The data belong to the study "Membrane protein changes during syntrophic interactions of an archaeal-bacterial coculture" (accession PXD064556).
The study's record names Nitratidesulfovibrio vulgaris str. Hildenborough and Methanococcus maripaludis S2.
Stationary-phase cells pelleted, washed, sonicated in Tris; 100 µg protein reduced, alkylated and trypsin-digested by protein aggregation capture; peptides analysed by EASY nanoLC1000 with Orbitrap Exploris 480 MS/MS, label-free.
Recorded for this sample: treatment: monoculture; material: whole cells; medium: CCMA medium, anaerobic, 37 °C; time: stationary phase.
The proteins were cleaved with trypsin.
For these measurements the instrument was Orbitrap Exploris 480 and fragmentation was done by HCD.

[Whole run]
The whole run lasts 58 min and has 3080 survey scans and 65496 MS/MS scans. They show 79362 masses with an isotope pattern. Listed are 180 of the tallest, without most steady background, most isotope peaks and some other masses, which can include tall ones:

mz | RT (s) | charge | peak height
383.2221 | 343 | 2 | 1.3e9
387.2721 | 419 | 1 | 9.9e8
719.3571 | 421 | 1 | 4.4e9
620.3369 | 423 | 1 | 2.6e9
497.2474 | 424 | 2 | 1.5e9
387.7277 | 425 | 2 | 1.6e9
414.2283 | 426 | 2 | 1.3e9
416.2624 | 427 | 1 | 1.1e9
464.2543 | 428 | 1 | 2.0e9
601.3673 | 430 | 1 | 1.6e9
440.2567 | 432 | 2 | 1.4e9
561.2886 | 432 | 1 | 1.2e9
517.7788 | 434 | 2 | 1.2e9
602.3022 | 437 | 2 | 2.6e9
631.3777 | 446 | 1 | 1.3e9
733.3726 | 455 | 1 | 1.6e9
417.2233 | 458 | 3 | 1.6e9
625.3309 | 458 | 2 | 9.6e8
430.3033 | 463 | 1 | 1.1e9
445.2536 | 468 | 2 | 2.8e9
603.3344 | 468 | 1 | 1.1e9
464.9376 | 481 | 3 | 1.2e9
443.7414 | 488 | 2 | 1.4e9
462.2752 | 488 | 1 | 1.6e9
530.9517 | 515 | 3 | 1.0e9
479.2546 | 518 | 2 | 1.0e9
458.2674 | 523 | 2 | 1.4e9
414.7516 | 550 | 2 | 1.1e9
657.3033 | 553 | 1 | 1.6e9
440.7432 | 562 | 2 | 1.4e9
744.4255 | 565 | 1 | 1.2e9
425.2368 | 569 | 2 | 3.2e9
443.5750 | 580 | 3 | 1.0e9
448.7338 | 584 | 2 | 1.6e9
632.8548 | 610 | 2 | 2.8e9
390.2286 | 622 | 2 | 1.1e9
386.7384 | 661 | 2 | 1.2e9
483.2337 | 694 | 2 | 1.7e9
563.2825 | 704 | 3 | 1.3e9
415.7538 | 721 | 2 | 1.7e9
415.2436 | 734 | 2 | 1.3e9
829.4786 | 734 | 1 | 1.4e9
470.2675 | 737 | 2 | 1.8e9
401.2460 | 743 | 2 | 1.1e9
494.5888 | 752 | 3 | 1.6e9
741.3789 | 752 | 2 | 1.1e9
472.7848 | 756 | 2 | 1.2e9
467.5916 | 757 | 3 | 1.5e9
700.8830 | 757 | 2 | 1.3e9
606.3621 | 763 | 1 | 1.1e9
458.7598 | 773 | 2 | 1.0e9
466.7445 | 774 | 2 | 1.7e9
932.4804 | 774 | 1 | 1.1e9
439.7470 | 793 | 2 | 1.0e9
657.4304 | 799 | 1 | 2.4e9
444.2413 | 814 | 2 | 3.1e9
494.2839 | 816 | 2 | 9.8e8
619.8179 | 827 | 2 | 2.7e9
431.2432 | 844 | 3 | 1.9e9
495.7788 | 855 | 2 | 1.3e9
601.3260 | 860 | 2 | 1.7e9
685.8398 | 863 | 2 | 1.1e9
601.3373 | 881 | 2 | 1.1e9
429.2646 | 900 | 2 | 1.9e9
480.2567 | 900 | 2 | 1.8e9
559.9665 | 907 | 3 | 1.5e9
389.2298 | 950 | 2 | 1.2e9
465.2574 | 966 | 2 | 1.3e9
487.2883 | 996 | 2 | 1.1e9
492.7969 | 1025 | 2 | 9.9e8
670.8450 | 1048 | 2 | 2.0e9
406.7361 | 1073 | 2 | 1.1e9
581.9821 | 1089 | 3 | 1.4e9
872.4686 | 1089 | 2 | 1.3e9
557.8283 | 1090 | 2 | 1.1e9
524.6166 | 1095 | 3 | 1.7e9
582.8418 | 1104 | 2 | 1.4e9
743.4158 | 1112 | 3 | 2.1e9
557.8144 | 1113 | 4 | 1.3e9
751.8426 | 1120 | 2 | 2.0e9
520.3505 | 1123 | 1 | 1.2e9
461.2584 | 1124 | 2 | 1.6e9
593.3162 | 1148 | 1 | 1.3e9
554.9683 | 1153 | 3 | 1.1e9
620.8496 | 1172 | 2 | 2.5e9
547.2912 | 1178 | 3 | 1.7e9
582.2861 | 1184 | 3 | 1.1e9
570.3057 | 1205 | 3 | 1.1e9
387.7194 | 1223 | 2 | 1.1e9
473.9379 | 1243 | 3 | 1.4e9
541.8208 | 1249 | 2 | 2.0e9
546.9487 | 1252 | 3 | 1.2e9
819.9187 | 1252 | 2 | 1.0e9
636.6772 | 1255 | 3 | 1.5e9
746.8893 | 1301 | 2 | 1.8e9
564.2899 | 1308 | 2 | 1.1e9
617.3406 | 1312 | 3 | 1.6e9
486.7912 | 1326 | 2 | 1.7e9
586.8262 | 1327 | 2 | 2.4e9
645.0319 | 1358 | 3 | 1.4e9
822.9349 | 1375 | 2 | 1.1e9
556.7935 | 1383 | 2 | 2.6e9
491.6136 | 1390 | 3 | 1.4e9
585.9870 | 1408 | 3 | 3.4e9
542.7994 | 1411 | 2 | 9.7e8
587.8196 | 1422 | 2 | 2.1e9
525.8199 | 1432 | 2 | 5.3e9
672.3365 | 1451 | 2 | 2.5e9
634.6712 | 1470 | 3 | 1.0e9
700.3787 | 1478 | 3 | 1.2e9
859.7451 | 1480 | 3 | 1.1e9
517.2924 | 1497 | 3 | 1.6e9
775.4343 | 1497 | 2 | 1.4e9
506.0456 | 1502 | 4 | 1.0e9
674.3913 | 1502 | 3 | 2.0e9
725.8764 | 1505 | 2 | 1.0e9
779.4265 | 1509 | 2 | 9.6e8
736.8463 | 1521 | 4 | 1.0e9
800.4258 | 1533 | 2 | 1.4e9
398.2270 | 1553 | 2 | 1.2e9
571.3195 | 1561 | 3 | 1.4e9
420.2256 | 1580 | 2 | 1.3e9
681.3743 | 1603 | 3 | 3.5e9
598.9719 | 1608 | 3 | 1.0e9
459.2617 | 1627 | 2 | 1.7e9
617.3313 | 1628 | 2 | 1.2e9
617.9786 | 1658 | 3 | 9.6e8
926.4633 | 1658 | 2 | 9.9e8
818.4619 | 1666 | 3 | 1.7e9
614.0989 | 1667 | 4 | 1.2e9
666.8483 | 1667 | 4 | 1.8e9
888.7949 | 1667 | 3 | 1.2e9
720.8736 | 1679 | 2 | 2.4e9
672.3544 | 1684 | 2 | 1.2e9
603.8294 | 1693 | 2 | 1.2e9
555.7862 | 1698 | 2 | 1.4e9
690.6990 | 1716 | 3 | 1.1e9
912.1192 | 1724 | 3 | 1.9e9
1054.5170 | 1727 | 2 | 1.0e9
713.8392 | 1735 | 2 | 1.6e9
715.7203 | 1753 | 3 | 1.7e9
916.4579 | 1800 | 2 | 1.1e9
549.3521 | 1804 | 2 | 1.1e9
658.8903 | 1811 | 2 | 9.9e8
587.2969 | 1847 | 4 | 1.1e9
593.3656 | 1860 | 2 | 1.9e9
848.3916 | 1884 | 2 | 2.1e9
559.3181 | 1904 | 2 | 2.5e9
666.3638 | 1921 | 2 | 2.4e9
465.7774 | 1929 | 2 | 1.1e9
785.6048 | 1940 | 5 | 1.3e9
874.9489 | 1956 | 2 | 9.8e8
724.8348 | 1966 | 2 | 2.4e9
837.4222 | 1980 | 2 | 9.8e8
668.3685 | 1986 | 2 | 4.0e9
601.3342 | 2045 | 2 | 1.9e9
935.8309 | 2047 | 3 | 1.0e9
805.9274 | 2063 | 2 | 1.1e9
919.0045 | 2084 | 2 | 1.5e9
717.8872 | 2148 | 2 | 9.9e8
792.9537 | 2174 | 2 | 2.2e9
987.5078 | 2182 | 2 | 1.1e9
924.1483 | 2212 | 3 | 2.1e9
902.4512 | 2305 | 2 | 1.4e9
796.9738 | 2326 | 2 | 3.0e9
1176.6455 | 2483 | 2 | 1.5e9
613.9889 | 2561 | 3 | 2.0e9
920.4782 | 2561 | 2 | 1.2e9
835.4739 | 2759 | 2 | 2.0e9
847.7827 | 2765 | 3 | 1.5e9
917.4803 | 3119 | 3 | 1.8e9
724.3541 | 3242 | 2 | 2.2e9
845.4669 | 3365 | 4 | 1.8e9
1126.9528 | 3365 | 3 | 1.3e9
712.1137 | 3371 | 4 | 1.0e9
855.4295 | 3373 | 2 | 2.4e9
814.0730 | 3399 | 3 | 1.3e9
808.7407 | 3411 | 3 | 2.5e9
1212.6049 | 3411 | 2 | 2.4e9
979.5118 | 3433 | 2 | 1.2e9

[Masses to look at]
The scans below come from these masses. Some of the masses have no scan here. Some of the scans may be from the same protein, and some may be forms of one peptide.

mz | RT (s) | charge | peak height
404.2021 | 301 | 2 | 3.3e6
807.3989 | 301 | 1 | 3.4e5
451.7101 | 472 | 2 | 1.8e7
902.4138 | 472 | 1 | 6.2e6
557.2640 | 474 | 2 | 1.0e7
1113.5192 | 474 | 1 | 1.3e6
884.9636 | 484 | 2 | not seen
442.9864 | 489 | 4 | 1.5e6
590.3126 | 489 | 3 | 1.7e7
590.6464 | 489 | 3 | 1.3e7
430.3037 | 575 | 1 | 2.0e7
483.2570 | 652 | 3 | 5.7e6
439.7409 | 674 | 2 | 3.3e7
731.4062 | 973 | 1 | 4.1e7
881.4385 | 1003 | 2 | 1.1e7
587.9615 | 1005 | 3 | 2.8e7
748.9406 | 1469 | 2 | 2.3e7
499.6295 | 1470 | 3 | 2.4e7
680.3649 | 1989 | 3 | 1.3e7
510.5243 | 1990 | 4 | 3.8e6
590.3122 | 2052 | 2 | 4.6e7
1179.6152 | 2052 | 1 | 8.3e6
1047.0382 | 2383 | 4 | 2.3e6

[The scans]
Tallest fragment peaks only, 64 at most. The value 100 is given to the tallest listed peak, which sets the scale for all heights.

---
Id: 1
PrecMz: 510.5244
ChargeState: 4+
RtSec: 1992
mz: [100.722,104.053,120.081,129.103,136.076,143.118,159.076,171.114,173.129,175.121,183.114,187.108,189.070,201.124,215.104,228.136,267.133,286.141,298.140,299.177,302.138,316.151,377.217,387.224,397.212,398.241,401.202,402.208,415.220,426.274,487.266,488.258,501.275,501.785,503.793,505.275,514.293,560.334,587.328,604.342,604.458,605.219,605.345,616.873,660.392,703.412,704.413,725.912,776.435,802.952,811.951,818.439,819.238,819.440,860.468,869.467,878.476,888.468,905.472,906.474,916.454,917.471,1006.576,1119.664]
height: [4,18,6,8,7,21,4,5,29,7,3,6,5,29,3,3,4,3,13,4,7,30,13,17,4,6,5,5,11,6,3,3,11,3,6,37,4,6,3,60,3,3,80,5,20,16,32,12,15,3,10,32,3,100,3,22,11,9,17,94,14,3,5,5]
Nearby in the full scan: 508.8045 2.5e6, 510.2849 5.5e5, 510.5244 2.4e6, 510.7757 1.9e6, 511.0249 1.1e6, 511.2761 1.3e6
Fragment ions: 175.12 [y1 +R]; 878.48 [y7]; 1006.58 [y8 +K]; 503.79 [y8(2+)]; 1119.66 [y9 +L]; 560.33 [y9(2+)]; 616.87 [y10(2+) +L]; 660.39 [y11(2+) +S]; 725.91 [y12(2+) +M]; 776.44 [y13(2+) +T]; 811.95 [y14(2+) +A]; 869.47 [y15(2+) +D]; 189.07 [b2 +MG]; 860.47 [y7-H2O]; 802.95 [y14-H2O(2+)]; 104.05 [imm M]; 120.08 [imm F]
Candidate: MGIDATMSLLKGKEEFIR (0.99)
From: Anhydromevalonate phosphate decarboxylase (MMP1288, Q6LXR1)

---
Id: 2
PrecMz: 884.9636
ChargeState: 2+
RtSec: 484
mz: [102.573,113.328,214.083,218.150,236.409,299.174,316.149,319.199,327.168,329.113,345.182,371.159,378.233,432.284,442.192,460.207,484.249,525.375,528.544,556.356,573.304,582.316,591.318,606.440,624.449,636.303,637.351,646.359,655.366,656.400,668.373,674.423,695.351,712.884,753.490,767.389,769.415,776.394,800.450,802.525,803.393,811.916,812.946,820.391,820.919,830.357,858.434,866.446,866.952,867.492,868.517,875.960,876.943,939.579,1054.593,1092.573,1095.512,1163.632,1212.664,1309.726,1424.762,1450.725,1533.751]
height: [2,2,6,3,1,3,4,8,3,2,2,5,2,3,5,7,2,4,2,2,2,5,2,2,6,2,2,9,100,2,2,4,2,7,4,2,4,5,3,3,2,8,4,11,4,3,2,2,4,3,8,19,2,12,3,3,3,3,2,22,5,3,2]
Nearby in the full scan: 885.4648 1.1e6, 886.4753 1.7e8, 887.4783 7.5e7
Fragment ions: 218.15 [y2 +AK]; 319.20 [y3 +T]; 432.28 [y4 +L]; 674.42 [y6 +NK]; 802.53 [y7 +K]; 939.58 [y8 +H]; 1054.59 [y9 +D]; 1212.66 [y11 +SA]; 1309.73 [y12 +P]; 655.37 [y12(2+)]; 1424.76 [y13 +D]; 712.88 [y13(2+)]; 769.42 [y14(2+) +L]; 812.95 [y15(2+) +S]; 345.18 [b4]; 460.21 [b5 +D]; 830.36 [b9]; 1095.51 [b11 +HK]; 1450.73 [b14 +NKL]; 776.39 [b15(2+) +T]; 811.92 [b16(2+) +A]; 646.36 [y12-H2O(2+)]; 214.08 [b3-H2O]; 327.17 [b4-H2O]; 442.19 [b5-H2O]; 1533.75 [b15-H2O]; 767.39 [b15-H2O(2+)]; 803.39 [b16-NH3(2+)]; 875.96 [p-H2O(2+)]; 316.15 [int. SLD]; 371.16 [int. DPSA]
Candidate: GSSLDPSADHKNKLTAK (0.99)
From: Anhydromevalonate phosphate decarboxylase (MMP1288, Q6LXR1)

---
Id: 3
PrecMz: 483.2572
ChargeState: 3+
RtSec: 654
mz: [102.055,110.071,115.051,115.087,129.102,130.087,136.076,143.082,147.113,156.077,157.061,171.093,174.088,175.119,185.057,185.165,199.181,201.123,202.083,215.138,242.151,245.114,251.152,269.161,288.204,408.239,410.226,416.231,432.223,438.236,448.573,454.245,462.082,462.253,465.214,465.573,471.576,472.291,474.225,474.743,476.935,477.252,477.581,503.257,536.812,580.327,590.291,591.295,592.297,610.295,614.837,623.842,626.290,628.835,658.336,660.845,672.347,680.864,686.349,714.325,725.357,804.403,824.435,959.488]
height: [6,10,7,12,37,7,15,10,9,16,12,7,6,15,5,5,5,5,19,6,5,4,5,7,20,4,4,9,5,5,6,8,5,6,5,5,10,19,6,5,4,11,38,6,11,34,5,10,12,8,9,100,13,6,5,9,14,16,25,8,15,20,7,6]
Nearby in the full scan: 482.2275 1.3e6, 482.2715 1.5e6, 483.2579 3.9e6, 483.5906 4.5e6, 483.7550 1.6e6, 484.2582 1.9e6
Fragment ions: 175.12 [y1 +R]; 288.20 [y2 +I]; 408.24 [y6(2+)]; 472.29 [y7(2+) +K]; 536.81 [y8(2+) +E]; 580.33 [y9(2+) +S]; 623.84 [y10(2+) +S]; 416.23 [y10(3+)]; 680.86 [y11(2+) +N]; 454.25 [y11(3+)]; 202.08 [b2 +SN]; 614.84 [y10-H2O(2+)]; 672.35 [y11-NH3(2+)]; 185.06 [b2-NH3]; 174.09 [a2]; 477.25 [p-H2O(3+)]; 477.58 [p-NH3(3+)]; 102.06 [imm E]
Candidate: SNSSEKRLEEIR (0.99)
From: Chorismate mutase (aroQ, Q6LZP6)

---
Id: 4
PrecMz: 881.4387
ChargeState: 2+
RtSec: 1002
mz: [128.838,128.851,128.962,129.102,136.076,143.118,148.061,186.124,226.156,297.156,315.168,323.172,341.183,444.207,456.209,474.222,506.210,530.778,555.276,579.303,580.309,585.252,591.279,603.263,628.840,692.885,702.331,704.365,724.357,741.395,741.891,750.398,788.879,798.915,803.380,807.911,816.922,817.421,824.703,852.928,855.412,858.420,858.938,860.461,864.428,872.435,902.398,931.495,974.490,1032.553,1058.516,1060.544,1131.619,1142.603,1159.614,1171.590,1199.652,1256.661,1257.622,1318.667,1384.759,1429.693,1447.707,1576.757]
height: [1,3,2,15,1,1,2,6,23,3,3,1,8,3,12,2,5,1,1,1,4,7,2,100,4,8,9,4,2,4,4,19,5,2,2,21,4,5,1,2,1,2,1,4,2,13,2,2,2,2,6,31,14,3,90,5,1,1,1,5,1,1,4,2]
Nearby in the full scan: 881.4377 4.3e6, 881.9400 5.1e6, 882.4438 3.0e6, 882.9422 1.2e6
Fragment ions: 148.06 [y1 +E]; 506.21 [y4 +KDD]; 603.26 [y5 +P]; 702.33 [y6 +V]; 1058.52 [y9 +RAE]; 1171.59 [y10 +I]; 1318.67 [y11 +F]; 1447.71 [y12 +E]; 724.36 [y12(2+)]; 1576.76 [y13 +E]; 788.88 [y13(2+)]; 852.93 [y14(2+) +K]; 186.12 [b2 +GK]; 315.17 [b3 +E]; 444.21 [b4 +E]; 591.28 [b5 +F]; 704.37 [b6 +I]; 860.46 [b7 +R]; 931.50 [b8 +A]; 1060.54 [b9 +E]; 530.78 [b9(2+)]; 1159.61 [b10 +V]; 580.31 [b10(2+)]; 1256.66 [b11 +P]; 628.84 [b11(2+)]; 1384.76 [b12 +K]; 692.89 [b12(2+)]; 750.40 [b13(2+) +D]; 807.91 [b14(2+) +D]; 585.25 [y5-H2O]; 1429.69 [y12-H2O]; 297.16 [b3-H2O]; 741.40 [b13-H2O(2+)]; 741.89 [b13-NH3(2+)]; 1032.55 [a9]; 1131.62 [a10]; 872.44 [p-H2O(2+)]; 226.16 [int. PK]; 341.18 [int. PKD]; 456.21 [int. PKDD]
Candidate: GKEEFIRAEVPKDDE (0.99)
From: Anhydromevalonate phosphate decarboxylase (MMP1288, Q6LXR1)

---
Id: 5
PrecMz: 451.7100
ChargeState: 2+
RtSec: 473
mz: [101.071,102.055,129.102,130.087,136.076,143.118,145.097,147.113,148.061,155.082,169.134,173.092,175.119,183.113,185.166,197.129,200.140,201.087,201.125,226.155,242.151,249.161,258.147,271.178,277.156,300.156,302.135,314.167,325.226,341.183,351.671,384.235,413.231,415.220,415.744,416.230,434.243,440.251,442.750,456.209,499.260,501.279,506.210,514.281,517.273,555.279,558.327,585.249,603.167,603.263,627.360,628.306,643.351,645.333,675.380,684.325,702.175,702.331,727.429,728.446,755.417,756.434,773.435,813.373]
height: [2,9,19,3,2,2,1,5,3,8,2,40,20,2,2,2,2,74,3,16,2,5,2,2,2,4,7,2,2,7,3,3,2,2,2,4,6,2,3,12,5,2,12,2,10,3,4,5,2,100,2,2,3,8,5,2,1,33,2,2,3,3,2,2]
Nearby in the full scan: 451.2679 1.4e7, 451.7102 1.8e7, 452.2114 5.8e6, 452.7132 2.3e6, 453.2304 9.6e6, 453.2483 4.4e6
Against scan 4, this peptide measures about 859.46 Da lighter. Recurring here: that scan's y1, y4, y5 and y6. Moved by the same mass: that scan's b9 to 201.09 (b2 here), b10 to 300.16 (b3 here).
Fragment ions: 148.06 [y1 +E]; 506.21 [y4 +KDD]; 603.26 [y5 +P]; 302.14 [y5(2+)]; 702.33 [y6 +V]; 351.67 [y6(2+)]; 201.09 [b2 +AE]; 300.16 [b3 +V]; 585.25 [y5-H2O]; 684.33 [y6-H2O]; 173.09 [a2]; 169.13 [int. VP-CO]; 197.13 [int. VP]; 226.16 [int. PK]; 325.23 [int. VPK]; 341.18 [int. PKD]; 440.25 [int. VPKD]; 456.21 [int. PKDD]; 102.06 [imm E]
Candidate: AEVPKDDE (0.98)
From: Anhydromevalonate phosphate decarboxylase (MMP1288, Q6LXR1)

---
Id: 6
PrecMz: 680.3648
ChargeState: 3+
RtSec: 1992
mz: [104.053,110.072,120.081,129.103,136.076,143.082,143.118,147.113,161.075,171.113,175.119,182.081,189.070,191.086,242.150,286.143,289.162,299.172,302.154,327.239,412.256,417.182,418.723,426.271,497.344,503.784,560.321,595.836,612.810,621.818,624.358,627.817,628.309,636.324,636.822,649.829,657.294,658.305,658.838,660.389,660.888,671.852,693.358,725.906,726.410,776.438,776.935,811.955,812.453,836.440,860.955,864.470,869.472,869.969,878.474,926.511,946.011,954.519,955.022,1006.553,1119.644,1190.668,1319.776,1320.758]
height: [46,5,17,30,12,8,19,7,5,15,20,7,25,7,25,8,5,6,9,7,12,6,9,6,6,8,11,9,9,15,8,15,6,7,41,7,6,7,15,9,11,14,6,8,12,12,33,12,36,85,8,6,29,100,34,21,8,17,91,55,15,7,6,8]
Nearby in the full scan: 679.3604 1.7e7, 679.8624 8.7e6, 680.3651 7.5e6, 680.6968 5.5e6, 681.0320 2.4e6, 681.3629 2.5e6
Same neutral mass as scan 1, at another charge and at about the same time. Recurring here: scan 1's y8(2+), y9, y9(2+), y11(2+), y12(2+), y13(2+), y14(2+) and y15(2+).
Fragment ions: 175.12 [y1 +R]; 693.36 [y5]; 878.47 [y7 +GK]; 1006.55 [y8 +K]; 503.78 [y8(2+)]; 1119.64 [y9 +L]; 560.32 [y9(2+)]; 1319.78 [y11 +SL]; 660.39 [y11(2+)]; 725.91 [y12(2+) +M]; 776.44 [y13(2+) +T]; 811.96 [y14(2+) +A]; 869.47 [y15(2+) +D]; 954.52 [y17(2+) +GI]; 189.07 [b2 +MG]; 302.15 [b3 +I]; 417.18 [b4 +D]; 860.96 [y15-NH3(2+)]; 946.01 [y17-NH3(2+)]; 161.08 [a2]; 286.14 [int. GID]; 104.05 [imm M]; 120.08 [imm F]; 660.89 [y11(2+) iso1]; 726.41 [y12(2+) iso1]
Candidate: MGIDATMSLLKGKEEFIR (0.99)
From: Anhydromevalonate phosphate decarboxylase (MMP1288, Q6LXR1)

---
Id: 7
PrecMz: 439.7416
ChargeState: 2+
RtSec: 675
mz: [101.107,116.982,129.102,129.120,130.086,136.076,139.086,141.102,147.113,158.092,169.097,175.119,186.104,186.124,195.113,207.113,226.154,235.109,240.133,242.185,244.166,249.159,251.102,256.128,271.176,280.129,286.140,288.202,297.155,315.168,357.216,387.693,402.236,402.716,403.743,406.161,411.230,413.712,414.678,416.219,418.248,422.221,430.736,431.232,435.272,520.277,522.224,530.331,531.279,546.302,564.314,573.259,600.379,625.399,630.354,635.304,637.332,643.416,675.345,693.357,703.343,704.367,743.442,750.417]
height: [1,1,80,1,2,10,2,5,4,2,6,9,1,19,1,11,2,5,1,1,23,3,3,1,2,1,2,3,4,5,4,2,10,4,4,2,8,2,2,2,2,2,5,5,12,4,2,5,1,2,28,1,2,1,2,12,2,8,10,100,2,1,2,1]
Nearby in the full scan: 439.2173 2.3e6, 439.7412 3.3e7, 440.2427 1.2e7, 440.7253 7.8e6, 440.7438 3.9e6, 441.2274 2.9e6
Against scan 4, the neutral mass is about 883.39 Da lighter. Shared peaks include that scan's b2, b3 and b6. Moved by the same mass: that scan's y9 to 175.12 (y1 here), y10 to 288.20 (y2 here), y11 to 435.27 (y3 here), y12 to 564.31 (y4 here), y13 to 693.36 (y5 here).
Fragment ions: 175.12 [y1 +R]; 288.20 [y2 +I]; 435.27 [y3 +F]; 564.31 [y4 +E]; 693.36 [y5 +E]; 411.23 [y6(2+) +K]; 186.12 [b2 +GK]; 315.17 [b3 +E]; 704.37 [b6 +EFI]; 158.09 [y1-NH3]; 271.18 [y2-NH3]; 418.25 [y3-NH3]; 546.30 [y4-H2O]; 675.35 [y5-H2O]; 402.72 [y6-NH3(2+)]; 169.10 [b2-NH3]; 297.16 [b3-H2O]; 430.74 [p-H2O(2+)]; 431.23 [p-NH3(2+)]; 406.16 [int. EEF]; 101.11 [imm K]
Candidate: GKEEFIR (0.99)
From: Anhydromevalonate phosphate decarboxylase (MMP1288, Q6LXR1)

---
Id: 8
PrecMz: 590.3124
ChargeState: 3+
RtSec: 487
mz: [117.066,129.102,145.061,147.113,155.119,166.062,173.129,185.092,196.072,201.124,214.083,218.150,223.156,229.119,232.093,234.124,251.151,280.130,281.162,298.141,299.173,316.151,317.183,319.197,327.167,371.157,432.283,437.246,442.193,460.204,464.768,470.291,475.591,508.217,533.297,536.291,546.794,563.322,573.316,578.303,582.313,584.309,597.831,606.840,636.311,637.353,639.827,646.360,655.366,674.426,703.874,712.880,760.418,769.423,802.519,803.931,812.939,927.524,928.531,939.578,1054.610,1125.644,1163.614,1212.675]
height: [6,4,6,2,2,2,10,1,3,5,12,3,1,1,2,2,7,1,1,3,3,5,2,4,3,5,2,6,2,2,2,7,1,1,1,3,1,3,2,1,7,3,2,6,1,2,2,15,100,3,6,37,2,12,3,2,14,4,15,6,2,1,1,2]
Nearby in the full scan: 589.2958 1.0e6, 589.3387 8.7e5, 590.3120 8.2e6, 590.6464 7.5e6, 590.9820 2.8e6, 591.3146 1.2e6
The same neutral mass as scan 2, at another charge and at about the same time. The peaks in common include scan 2's y7, y8, y9, y11, y12(2+), y13(2+), y14(2+) and y15(2+).
Fragment ions: 147.11 [y1 +K]; 218.15 [y2 +A]; 319.20 [y3 +T]; 432.28 [y4 +L]; 674.43 [y6 +NK]; 802.52 [y7 +K]; 939.58 [y8 +H]; 470.29 [y8(2+)]; 1054.61 [y9 +D]; 1125.64 [y10 +A]; 563.32 [y10(2+)]; 1212.68 [y11 +S]; 606.84 [y11(2+)]; 655.37 [y12(2+) +P]; 712.88 [y13(2+) +D]; 769.42 [y14(2+) +L]; 812.94 [y15(2+) +S]; 145.06 [b2 +GS]; 232.09 [b3 +S]; 460.20 [b5 +LD]; 129.10 [y1-H2O]; 201.12 [y2-NH3]; 597.83 [y11-H2O(2+)]; 646.36 [y12-H2O(2+)]; 703.87 [y13-H2O(2+)]; 760.42 [y14-H2O(2+)]; 803.93 [y15-H2O(2+)]; 214.08 [b3-H2O]; 327.17 [b4-H2O]; 442.19 [b5-H2O]; 117.07 [a2]; 584.31 [p-H2O(3+)]; 185.09 [int. PS]; 229.12 [int. LD]; 298.14 [int. SLD-H2O]; 316.15 [int. SLD]; 371.16 [int. DPSA]; 508.22 [int. PSADH]; 636.31 [int. PSADHK]
Candidate: GSSLDPSADHKNKLTAK (0.99)
From: Anhydromevalonate phosphate decarboxylase (MMP1288, Q6LXR1)

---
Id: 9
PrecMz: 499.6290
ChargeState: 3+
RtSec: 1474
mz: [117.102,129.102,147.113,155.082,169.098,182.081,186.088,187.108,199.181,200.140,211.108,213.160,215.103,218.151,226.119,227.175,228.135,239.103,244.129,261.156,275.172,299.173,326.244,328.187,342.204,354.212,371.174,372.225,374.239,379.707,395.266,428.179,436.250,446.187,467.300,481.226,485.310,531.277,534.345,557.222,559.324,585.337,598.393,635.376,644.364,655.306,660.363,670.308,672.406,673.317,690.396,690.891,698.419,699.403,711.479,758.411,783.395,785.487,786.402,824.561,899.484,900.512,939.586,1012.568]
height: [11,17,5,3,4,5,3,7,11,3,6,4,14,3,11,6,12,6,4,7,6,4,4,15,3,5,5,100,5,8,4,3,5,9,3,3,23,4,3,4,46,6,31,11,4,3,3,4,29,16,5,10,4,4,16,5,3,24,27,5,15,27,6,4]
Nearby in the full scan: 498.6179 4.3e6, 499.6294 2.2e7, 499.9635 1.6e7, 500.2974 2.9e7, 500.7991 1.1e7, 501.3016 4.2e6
Fragment ions: 147.11 [y1 +K]; 218.15 [y2 +A]; 275.17 [y3 +G]; 372.23 [y4 +P]; 485.31 [y5 +I]; 598.39 [y6 +I]; 711.48 [y7 +I]; 824.56 [y8 +I]; 939.59 [y9 +D]; 534.35 [y10(2+) +K]; 635.38 [y12(2+) +SD]; 699.40 [y13(2+) +Q]; 228.14 [b2 +VQ]; 673.32 [b6]; 786.40 [b7 +I]; 899.48 [b8 +I]; 1012.57 [b9 +I]; 129.10 [y1-H2O]; 354.21 [y4-H2O]; 690.40 [y13-H2O(2+)]; 690.89 [y13-NH3(2+)]; 211.11 [b2-NH3]; 655.31 [b6-H2O]; 200.14 [a2]; 758.41 [a7]; 155.08 [int. PG]; 199.18 [int. II-CO]; 226.12 [int. PGA]; 227.18 [int. II]; 244.13 [int. DK]; 342.20 [int. DII]; 446.19 [int. SDKD]
Candidate: VQSDKDIIIIPGAK (0.99)
From: Anhydromevalonate phosphate decarboxylase (MMP1288, Q6LXR1)
Looks chimeric with: VDLIGQINK, 2+, precursor 500.30. Ions: 215.10 [b2]; 261.16 [y2]; 328.19 [b3]; 374.24 [y3]; 559.32 [y5]; 672.41 [y6]; 785.49 [y7]; 900.51 [y8]

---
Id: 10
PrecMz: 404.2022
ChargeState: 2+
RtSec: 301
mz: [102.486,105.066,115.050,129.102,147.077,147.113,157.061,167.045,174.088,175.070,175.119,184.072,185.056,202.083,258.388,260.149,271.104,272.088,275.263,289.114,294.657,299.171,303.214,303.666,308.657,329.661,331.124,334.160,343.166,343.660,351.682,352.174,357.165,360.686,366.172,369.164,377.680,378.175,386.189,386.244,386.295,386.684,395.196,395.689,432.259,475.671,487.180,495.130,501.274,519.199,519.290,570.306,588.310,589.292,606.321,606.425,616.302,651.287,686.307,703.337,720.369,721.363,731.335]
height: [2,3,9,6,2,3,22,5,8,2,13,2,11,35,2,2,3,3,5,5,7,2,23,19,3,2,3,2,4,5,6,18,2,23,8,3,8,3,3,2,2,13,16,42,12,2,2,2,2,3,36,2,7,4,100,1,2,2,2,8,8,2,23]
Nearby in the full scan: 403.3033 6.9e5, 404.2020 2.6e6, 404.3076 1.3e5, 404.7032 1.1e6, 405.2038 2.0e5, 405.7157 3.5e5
Relative to scan 3, this peptide measures about 640.36 Da lighter. Recurring here: that scan's b2 and y1. Moved by the same mass, divided by the ion's charge: that scan's y9(2+) to 260.15 (y4(2+) here), y10(2+) to 303.67 (y5(2+) here), y11(2+) to 360.69 (y6(2+) here).
Fragment ions: 175.12 [y1 +R]; 303.21 [y2 +K]; 432.26 [y3 +E]; 519.29 [y4 +S]; 260.15 [y4(2+)]; 606.32 [y5 +S]; 303.67 [y5(2+)]; 720.37 [y6 +N]; 360.69 [y6(2+)]; 202.08 [b2 +SN]; 289.11 [b3 +S]; 501.27 [y4-H2O]; 588.31 [y5-H2O]; 589.29 [y5-NH3]; 294.66 [y5-H2O(2+)]; 703.34 [y6-NH3]; 351.68 [y6-H2O(2+)]; 352.17 [y6-NH3(2+)]; 184.07 [b2-H2O]; 185.06 [b2-NH3]; 271.10 [b3-H2O]; 272.09 [b3-NH3]; 487.18 [b5-H2O]; 174.09 [a2]; 395.20 [p-H2O(2+)]; 395.69 [p-NH3(2+)]; 147.08 [int. SS-CO]; 157.06 [int. SS-H2O]; 175.07 [int. SS]
Candidate: SNSSEKR (0.99)
From: Chorismate mutase (aroQ, Q6LZP6)

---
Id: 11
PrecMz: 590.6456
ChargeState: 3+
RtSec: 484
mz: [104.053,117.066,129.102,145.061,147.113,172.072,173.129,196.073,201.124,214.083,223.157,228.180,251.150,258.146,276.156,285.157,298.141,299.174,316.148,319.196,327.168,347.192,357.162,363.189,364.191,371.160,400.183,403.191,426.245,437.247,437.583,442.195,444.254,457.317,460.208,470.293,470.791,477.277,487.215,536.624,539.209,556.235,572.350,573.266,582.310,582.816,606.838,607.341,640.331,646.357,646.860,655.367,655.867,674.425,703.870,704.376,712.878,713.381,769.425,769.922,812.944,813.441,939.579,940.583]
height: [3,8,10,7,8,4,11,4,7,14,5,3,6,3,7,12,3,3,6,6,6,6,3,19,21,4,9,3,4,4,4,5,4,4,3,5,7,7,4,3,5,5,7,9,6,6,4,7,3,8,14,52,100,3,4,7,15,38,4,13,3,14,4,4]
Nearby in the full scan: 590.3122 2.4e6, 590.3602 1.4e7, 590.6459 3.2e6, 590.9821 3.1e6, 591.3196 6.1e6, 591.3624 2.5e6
Fragment ions: 147.11 [y1 +K]; 319.20 [y3 +TA]; 674.43 [y6 +NKL]; 939.58 [y8 +HK]; 470.29 [y8(2+)]; 606.84 [y11(2+) +SAD]; 655.37 [y12(2+) +P]; 712.88 [y13(2+) +D]; 769.43 [y14(2+) +L]; 812.94 [y15(2+) +S]; 145.06 [b2 +GS]; 460.21 [b5 +SLD]; 129.10 [y1-H2O]; 201.12 [y2-NH3]; 646.36 [y12-H2O(2+)]; 646.86 [y12-NH3(2+)]; 703.87 [y13-H2O(2+)]; 704.38 [y13-NH3(2+)]; 214.08 [b3-H2O]; 327.17 [b4-H2O]; 442.20 [b5-H2O]; 117.07 [a2]; 371.16 [int. DPSA]; 470.79 [y8(2+) iso1]; 607.34 [y11(2+) iso1]; 655.87 [y12(2+) iso1]; 713.38 [y13(2+) iso1]; 769.92 [y14(2+) iso1]; 813.44 [y15(2+) iso1]; 940.58 [y8 iso1]
Candidate: GSSLDPSADHKNKLTAK as its M+1 isotope (0.99)
From: Anhydromevalonate phosphate decarboxylase (MMP1288, Q6LXR1)

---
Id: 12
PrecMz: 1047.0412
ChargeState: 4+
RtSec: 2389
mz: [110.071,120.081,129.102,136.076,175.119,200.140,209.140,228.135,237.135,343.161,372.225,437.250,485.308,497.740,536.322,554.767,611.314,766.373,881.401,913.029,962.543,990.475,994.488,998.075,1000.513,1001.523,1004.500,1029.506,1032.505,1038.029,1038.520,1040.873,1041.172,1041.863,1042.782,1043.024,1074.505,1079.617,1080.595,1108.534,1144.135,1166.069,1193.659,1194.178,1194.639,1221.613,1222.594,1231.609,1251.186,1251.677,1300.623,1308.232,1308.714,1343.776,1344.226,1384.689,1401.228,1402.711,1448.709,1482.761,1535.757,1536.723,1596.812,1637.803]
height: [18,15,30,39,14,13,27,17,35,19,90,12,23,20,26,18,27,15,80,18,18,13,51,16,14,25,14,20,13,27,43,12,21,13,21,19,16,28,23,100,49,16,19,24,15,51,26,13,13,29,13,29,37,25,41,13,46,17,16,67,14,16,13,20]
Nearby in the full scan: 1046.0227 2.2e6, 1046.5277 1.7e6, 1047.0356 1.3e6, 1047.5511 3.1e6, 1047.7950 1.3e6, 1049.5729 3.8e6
Fragment ions: 372.23 [y4]; 485.31 [y5 +I]; 913.03 [y17(2+)]; 998.08 [y19(2+) +AV]; 1079.62 [y20(2+) +Y]; 1144.14 [y21(2+) +E]; 1193.66 [y22(2+) +V]; 1251.19 [y23(2+) +D]; 1401.23 [y26(2+) +DAN]; 1482.76 [y27(2+) +Y]; 237.14 [b2 +HV]; 437.25 [b4 +TV]; 536.32 [b5 +V]; 766.37 [b7 +DD]; 881.40 [b8 +D]; 994.49 [b9 +I]; 497.74 [b9(2+)]; 1108.53 [b10 +N]; 554.77 [b10(2+)]; 1221.61 [b11 +I]; 611.31 [b11(2+)]; 1384.69 [b12 +Y]; 129.10 [y1-H2O]; 200.14 [y2-H2O]; 209.14 [a2]; 1042.78 [p-NH3(4+)]; 228.14 [int. IN]; 343.16 [int. DIN]; 110.07 [imm H]; 136.08 [imm Y]; 1043.02 [p-NH3(4+) iso1]; 1251.68 [y23(2+) iso1]
Candidate: HVTVVDDDINIYDANDVEYAVATRVQSDKDIIIIPGAK (0.90)
From: Anhydromevalonate phosphate decarboxylase (MMP1288, Q6LXR1)

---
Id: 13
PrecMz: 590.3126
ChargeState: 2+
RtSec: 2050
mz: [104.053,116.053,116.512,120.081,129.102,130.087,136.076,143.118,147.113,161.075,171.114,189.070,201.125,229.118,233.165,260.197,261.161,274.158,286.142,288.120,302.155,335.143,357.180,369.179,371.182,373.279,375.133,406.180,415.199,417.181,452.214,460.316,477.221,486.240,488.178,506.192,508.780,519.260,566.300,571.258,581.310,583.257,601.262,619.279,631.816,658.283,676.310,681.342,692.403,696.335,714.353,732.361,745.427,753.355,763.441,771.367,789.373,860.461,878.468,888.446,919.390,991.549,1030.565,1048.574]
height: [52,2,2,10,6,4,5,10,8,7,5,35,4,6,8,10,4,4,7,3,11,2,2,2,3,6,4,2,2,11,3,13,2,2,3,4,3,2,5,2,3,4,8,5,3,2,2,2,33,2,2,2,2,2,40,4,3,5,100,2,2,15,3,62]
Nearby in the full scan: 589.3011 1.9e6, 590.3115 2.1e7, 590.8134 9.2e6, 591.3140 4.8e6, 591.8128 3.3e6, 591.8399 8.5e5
Compared with scan 6, the neutral mass is about 859.46 Da lighter. Shared peaks include that scan's b2, b3 and b4. Moved by the same mass: scan 6's y11 to 460.32 (y4 here).
Fragment ions: 147.11 [y1 +K]; 260.20 [y2 +L]; 373.28 [y3 +L]; 460.32 [y4 +S]; 692.40 [y6 +TM]; 763.44 [y7 +A]; 878.47 [y8 +D]; 991.55 [y9 +I]; 1048.57 [y10 +G]; 189.07 [b2 +MG]; 302.16 [b3 +I]; 417.18 [b4 +D]; 129.10 [y1-H2O]; 130.09 [y1-NH3]; 745.43 [y7-H2O]; 860.46 [y8-H2O]; 1030.57 [y10-H2O]; 571.26 [b6-H2O]; 161.08 [a2]; 274.16 [a3]; 581.31 [p-H2O(2+)]; 143.12 [int. GI-CO]; 171.11 [int. GI]; 201.13 [int. SL]; 229.12 [int. ID]; 286.14 [int. GID]; 288.12 [int. DAT]; 357.18 [int. GIDA]; 104.05 [imm M]
Candidate: MGIDATMSLLK (0.99)
From: Anhydromevalonate phosphate decarboxylase (MMP1288, Q6LXR1)

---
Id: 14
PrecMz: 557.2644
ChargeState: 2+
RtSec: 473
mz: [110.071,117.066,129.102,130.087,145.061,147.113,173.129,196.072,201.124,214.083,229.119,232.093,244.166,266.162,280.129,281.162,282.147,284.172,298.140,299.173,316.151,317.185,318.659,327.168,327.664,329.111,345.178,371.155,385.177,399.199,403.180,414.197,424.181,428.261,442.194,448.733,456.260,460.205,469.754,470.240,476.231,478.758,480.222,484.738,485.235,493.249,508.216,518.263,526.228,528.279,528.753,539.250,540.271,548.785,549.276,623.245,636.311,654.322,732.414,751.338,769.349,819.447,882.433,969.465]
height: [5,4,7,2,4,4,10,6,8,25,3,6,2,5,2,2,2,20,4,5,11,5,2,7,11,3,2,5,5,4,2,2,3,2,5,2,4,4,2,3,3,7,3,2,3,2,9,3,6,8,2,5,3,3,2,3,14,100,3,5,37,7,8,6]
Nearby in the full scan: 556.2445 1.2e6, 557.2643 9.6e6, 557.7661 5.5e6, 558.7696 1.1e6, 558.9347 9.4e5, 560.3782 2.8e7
Compared with scan 2, this peptide measures about 655.40 Da lighter. The peaks in common include scan 2's b4 and b5. Shifted by that mass, divided by the ion's charge: that scan's y8 to 284.17 (y2 here), y9 to 399.20 (y3 here), y12 to 654.32 (y6 here), y12(2+) to 327.66 (y6(2+) here), y13 to 769.35 (y7 here).
Fragment ions: 147.11 [y1 +K]; 284.17 [y2 +H]; 399.20 [y3 +D]; 470.24 [y4 +A]; 654.32 [y6 +PS]; 327.66 [y6(2+)]; 769.35 [y7 +D]; 385.18 [y7(2+)]; 882.43 [y8 +L]; 969.47 [y9 +S]; 485.24 [y9(2+)]; 528.75 [y10(2+) +S]; 145.06 [b2 +GS]; 232.09 [b3 +S]; 345.18 [b4 +L]; 460.21 [b5 +D]; 129.10 [y1-H2O]; 130.09 [y1-NH3]; 266.16 [y2-H2O]; 636.31 [y6-H2O]; 318.66 [y6-H2O(2+)]; 751.34 [y7-H2O]; 476.23 [y9-H2O(2+)]; 214.08 [b3-H2O]; 327.17 [b4-H2O]; 442.19 [b5-H2O]; 539.25 [b6-H2O]; 117.07 [a2]; 317.19 [a4]; 173.13 [int. SL-CO]; 201.12 [int. SL]; 229.12 [int. LD]; 298.14 [int. SLD-H2O]; 316.15 [int. SLD]; 371.16 [int. DPSA]; 403.18 [int. SSLD]; 508.22 [int. PSADH]; 110.07 [imm H]
Candidate: GSSLDPSADHK (0.99)
From: Anhydromevalonate phosphate decarboxylase (MMP1288, Q6LXR1)

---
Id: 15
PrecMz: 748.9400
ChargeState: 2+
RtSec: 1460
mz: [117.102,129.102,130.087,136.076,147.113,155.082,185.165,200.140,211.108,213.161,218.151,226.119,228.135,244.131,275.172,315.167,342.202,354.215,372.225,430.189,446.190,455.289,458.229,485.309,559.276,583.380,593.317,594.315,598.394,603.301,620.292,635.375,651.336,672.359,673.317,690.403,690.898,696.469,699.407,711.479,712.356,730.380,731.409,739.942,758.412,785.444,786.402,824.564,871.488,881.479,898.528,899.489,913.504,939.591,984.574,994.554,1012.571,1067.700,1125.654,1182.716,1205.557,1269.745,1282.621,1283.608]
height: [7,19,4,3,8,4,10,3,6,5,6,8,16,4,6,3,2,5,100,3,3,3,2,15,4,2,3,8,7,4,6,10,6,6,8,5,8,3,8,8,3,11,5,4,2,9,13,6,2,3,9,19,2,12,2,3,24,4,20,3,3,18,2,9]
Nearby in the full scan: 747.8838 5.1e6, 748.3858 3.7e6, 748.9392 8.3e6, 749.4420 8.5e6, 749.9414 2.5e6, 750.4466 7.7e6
The same neutral mass as scan 9, at another charge and at about the same time. The peaks in common include that scan's y4, y5, y6, y7, y8, y9, y12(2+) and y13(2+).
Fragment ions: 147.11 [y1 +K]; 218.15 [y2 +A]; 275.17 [y3 +G]; 372.23 [y4 +P]; 485.31 [y5 +I]; 598.39 [y6 +I]; 711.48 [y7 +I]; 824.56 [y8 +I]; 939.59 [y9 +D]; 1182.72 [y11 +DK]; 1269.75 [y12 +S]; 635.38 [y12(2+)]; 699.41 [y13(2+) +Q]; 228.14 [b2 +VQ]; 315.17 [b3 +S]; 673.32 [b6 +DKD]; 786.40 [b7 +I]; 899.49 [b8 +I]; 1012.57 [b9 +I]; 1125.65 [b10 +I]; 129.10 [y1-H2O]; 130.09 [y1-NH3]; 354.22 [y4-H2O]; 690.40 [y13-H2O(2+)]; 690.90 [y13-NH3(2+)]; 211.11 [b2-NH3]; 881.48 [b8-H2O]; 994.55 [b9-H2O]; 200.14 [a2]; 758.41 [a7]; 871.49 [a8]; 984.57 [a9]; 739.94 [p-H2O(2+)]; 155.08 [int. PG]; 226.12 [int. PGA]; 244.13 [int. DK]; 342.20 [int. DII]; 446.19 [int. SDKD]; 455.29 [int. DIII]
Candidate: VQSDKDIIIIPGAK (0.99)
From: Anhydromevalonate phosphate decarboxylase (MMP1288, Q6LXR1)

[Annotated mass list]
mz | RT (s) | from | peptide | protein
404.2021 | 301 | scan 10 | SNSSEKR | aroQ
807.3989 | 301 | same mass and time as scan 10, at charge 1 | SNSSEKR | aroQ
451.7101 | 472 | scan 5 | AEVPKDDE | Anhydromevalonate phosphate decarboxylase (Q6LXR1)
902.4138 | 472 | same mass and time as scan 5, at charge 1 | AEVPKDDE | Anhydromevalonate phosphate decarboxylase (Q6LXR1)
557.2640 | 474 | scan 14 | GSSLDPSADHK | Anhydromevalonate phosphate decarboxylase (Q6LXR1)
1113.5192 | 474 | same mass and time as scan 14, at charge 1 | GSSLDPSADHK | Anhydromevalonate phosphate decarboxylase (Q6LXR1)
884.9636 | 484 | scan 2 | GSSLDPSADHKNKLTAK | Anhydromevalonate phosphate decarboxylase (Q6LXR1)
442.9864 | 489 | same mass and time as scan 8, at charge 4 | GSSLDPSADHKNKLTAK | Anhydromevalonate phosphate decarboxylase (Q6LXR1)
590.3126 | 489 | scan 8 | GSSLDPSADHKNKLTAK | Anhydromevalonate phosphate decarboxylase (Q6LXR1)
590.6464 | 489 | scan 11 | GSSLDPSADHKNKLTAK as its M+1 isotope | Anhydromevalonate phosphate decarboxylase (Q6LXR1)
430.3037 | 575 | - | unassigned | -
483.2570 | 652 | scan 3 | SNSSEKRLEEIR | aroQ
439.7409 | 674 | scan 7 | GKEEFIR | Anhydromevalonate phosphate decarboxylase (Q6LXR1)
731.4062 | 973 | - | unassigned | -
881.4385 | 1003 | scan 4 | GKEEFIRAEVPKDDE | Anhydromevalonate phosphate decarboxylase (Q6LXR1)
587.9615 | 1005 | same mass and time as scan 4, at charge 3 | GKEEFIRAEVPKDDE | Anhydromevalonate phosphate decarboxylase (Q6LXR1)
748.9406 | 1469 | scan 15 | VQSDKDIIIIPGAK | Anhydromevalonate phosphate decarboxylase (Q6LXR1)
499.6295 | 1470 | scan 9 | VQSDKDIIIIPGAK | Anhydromevalonate phosphate decarboxylase (Q6LXR1)
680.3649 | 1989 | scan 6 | MGIDATMSLLKGKEEFIR | Anhydromevalonate phosphate decarboxylase (Q6LXR1)
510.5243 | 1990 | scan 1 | MGIDATMSLLKGKEEFIR | Anhydromevalonate phosphate decarboxylase (Q6LXR1)
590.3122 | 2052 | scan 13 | MGIDATMSLLK | Anhydromevalonate phosphate decarboxylase (Q6LXR1)
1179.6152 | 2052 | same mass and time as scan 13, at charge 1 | MGIDATMSLLK | Anhydromevalonate phosphate decarboxylase (Q6LXR1)
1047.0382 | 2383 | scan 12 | HVTVVDDDINIYDANDVEYAVATRVQSDKDIIIIPGAK | Anhydromevalonate phosphate decarboxylase (Q6LXR1)

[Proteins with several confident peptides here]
- Scans 1, 2, 4, 5, 6, 7, 8, 9, 11, 12, 13, 14 and 15: 9 peptides of Anhydromevalonate phosphate decarboxylase (MMP1288, Q6LXR1). These scans cover residues 345-425 of its 425 residues.
- Scans 3 and 10: 2 peptides of Chorismate mutase (aroQ, Q6LZP6). These scans cover residues 2-13 of its 96 residues.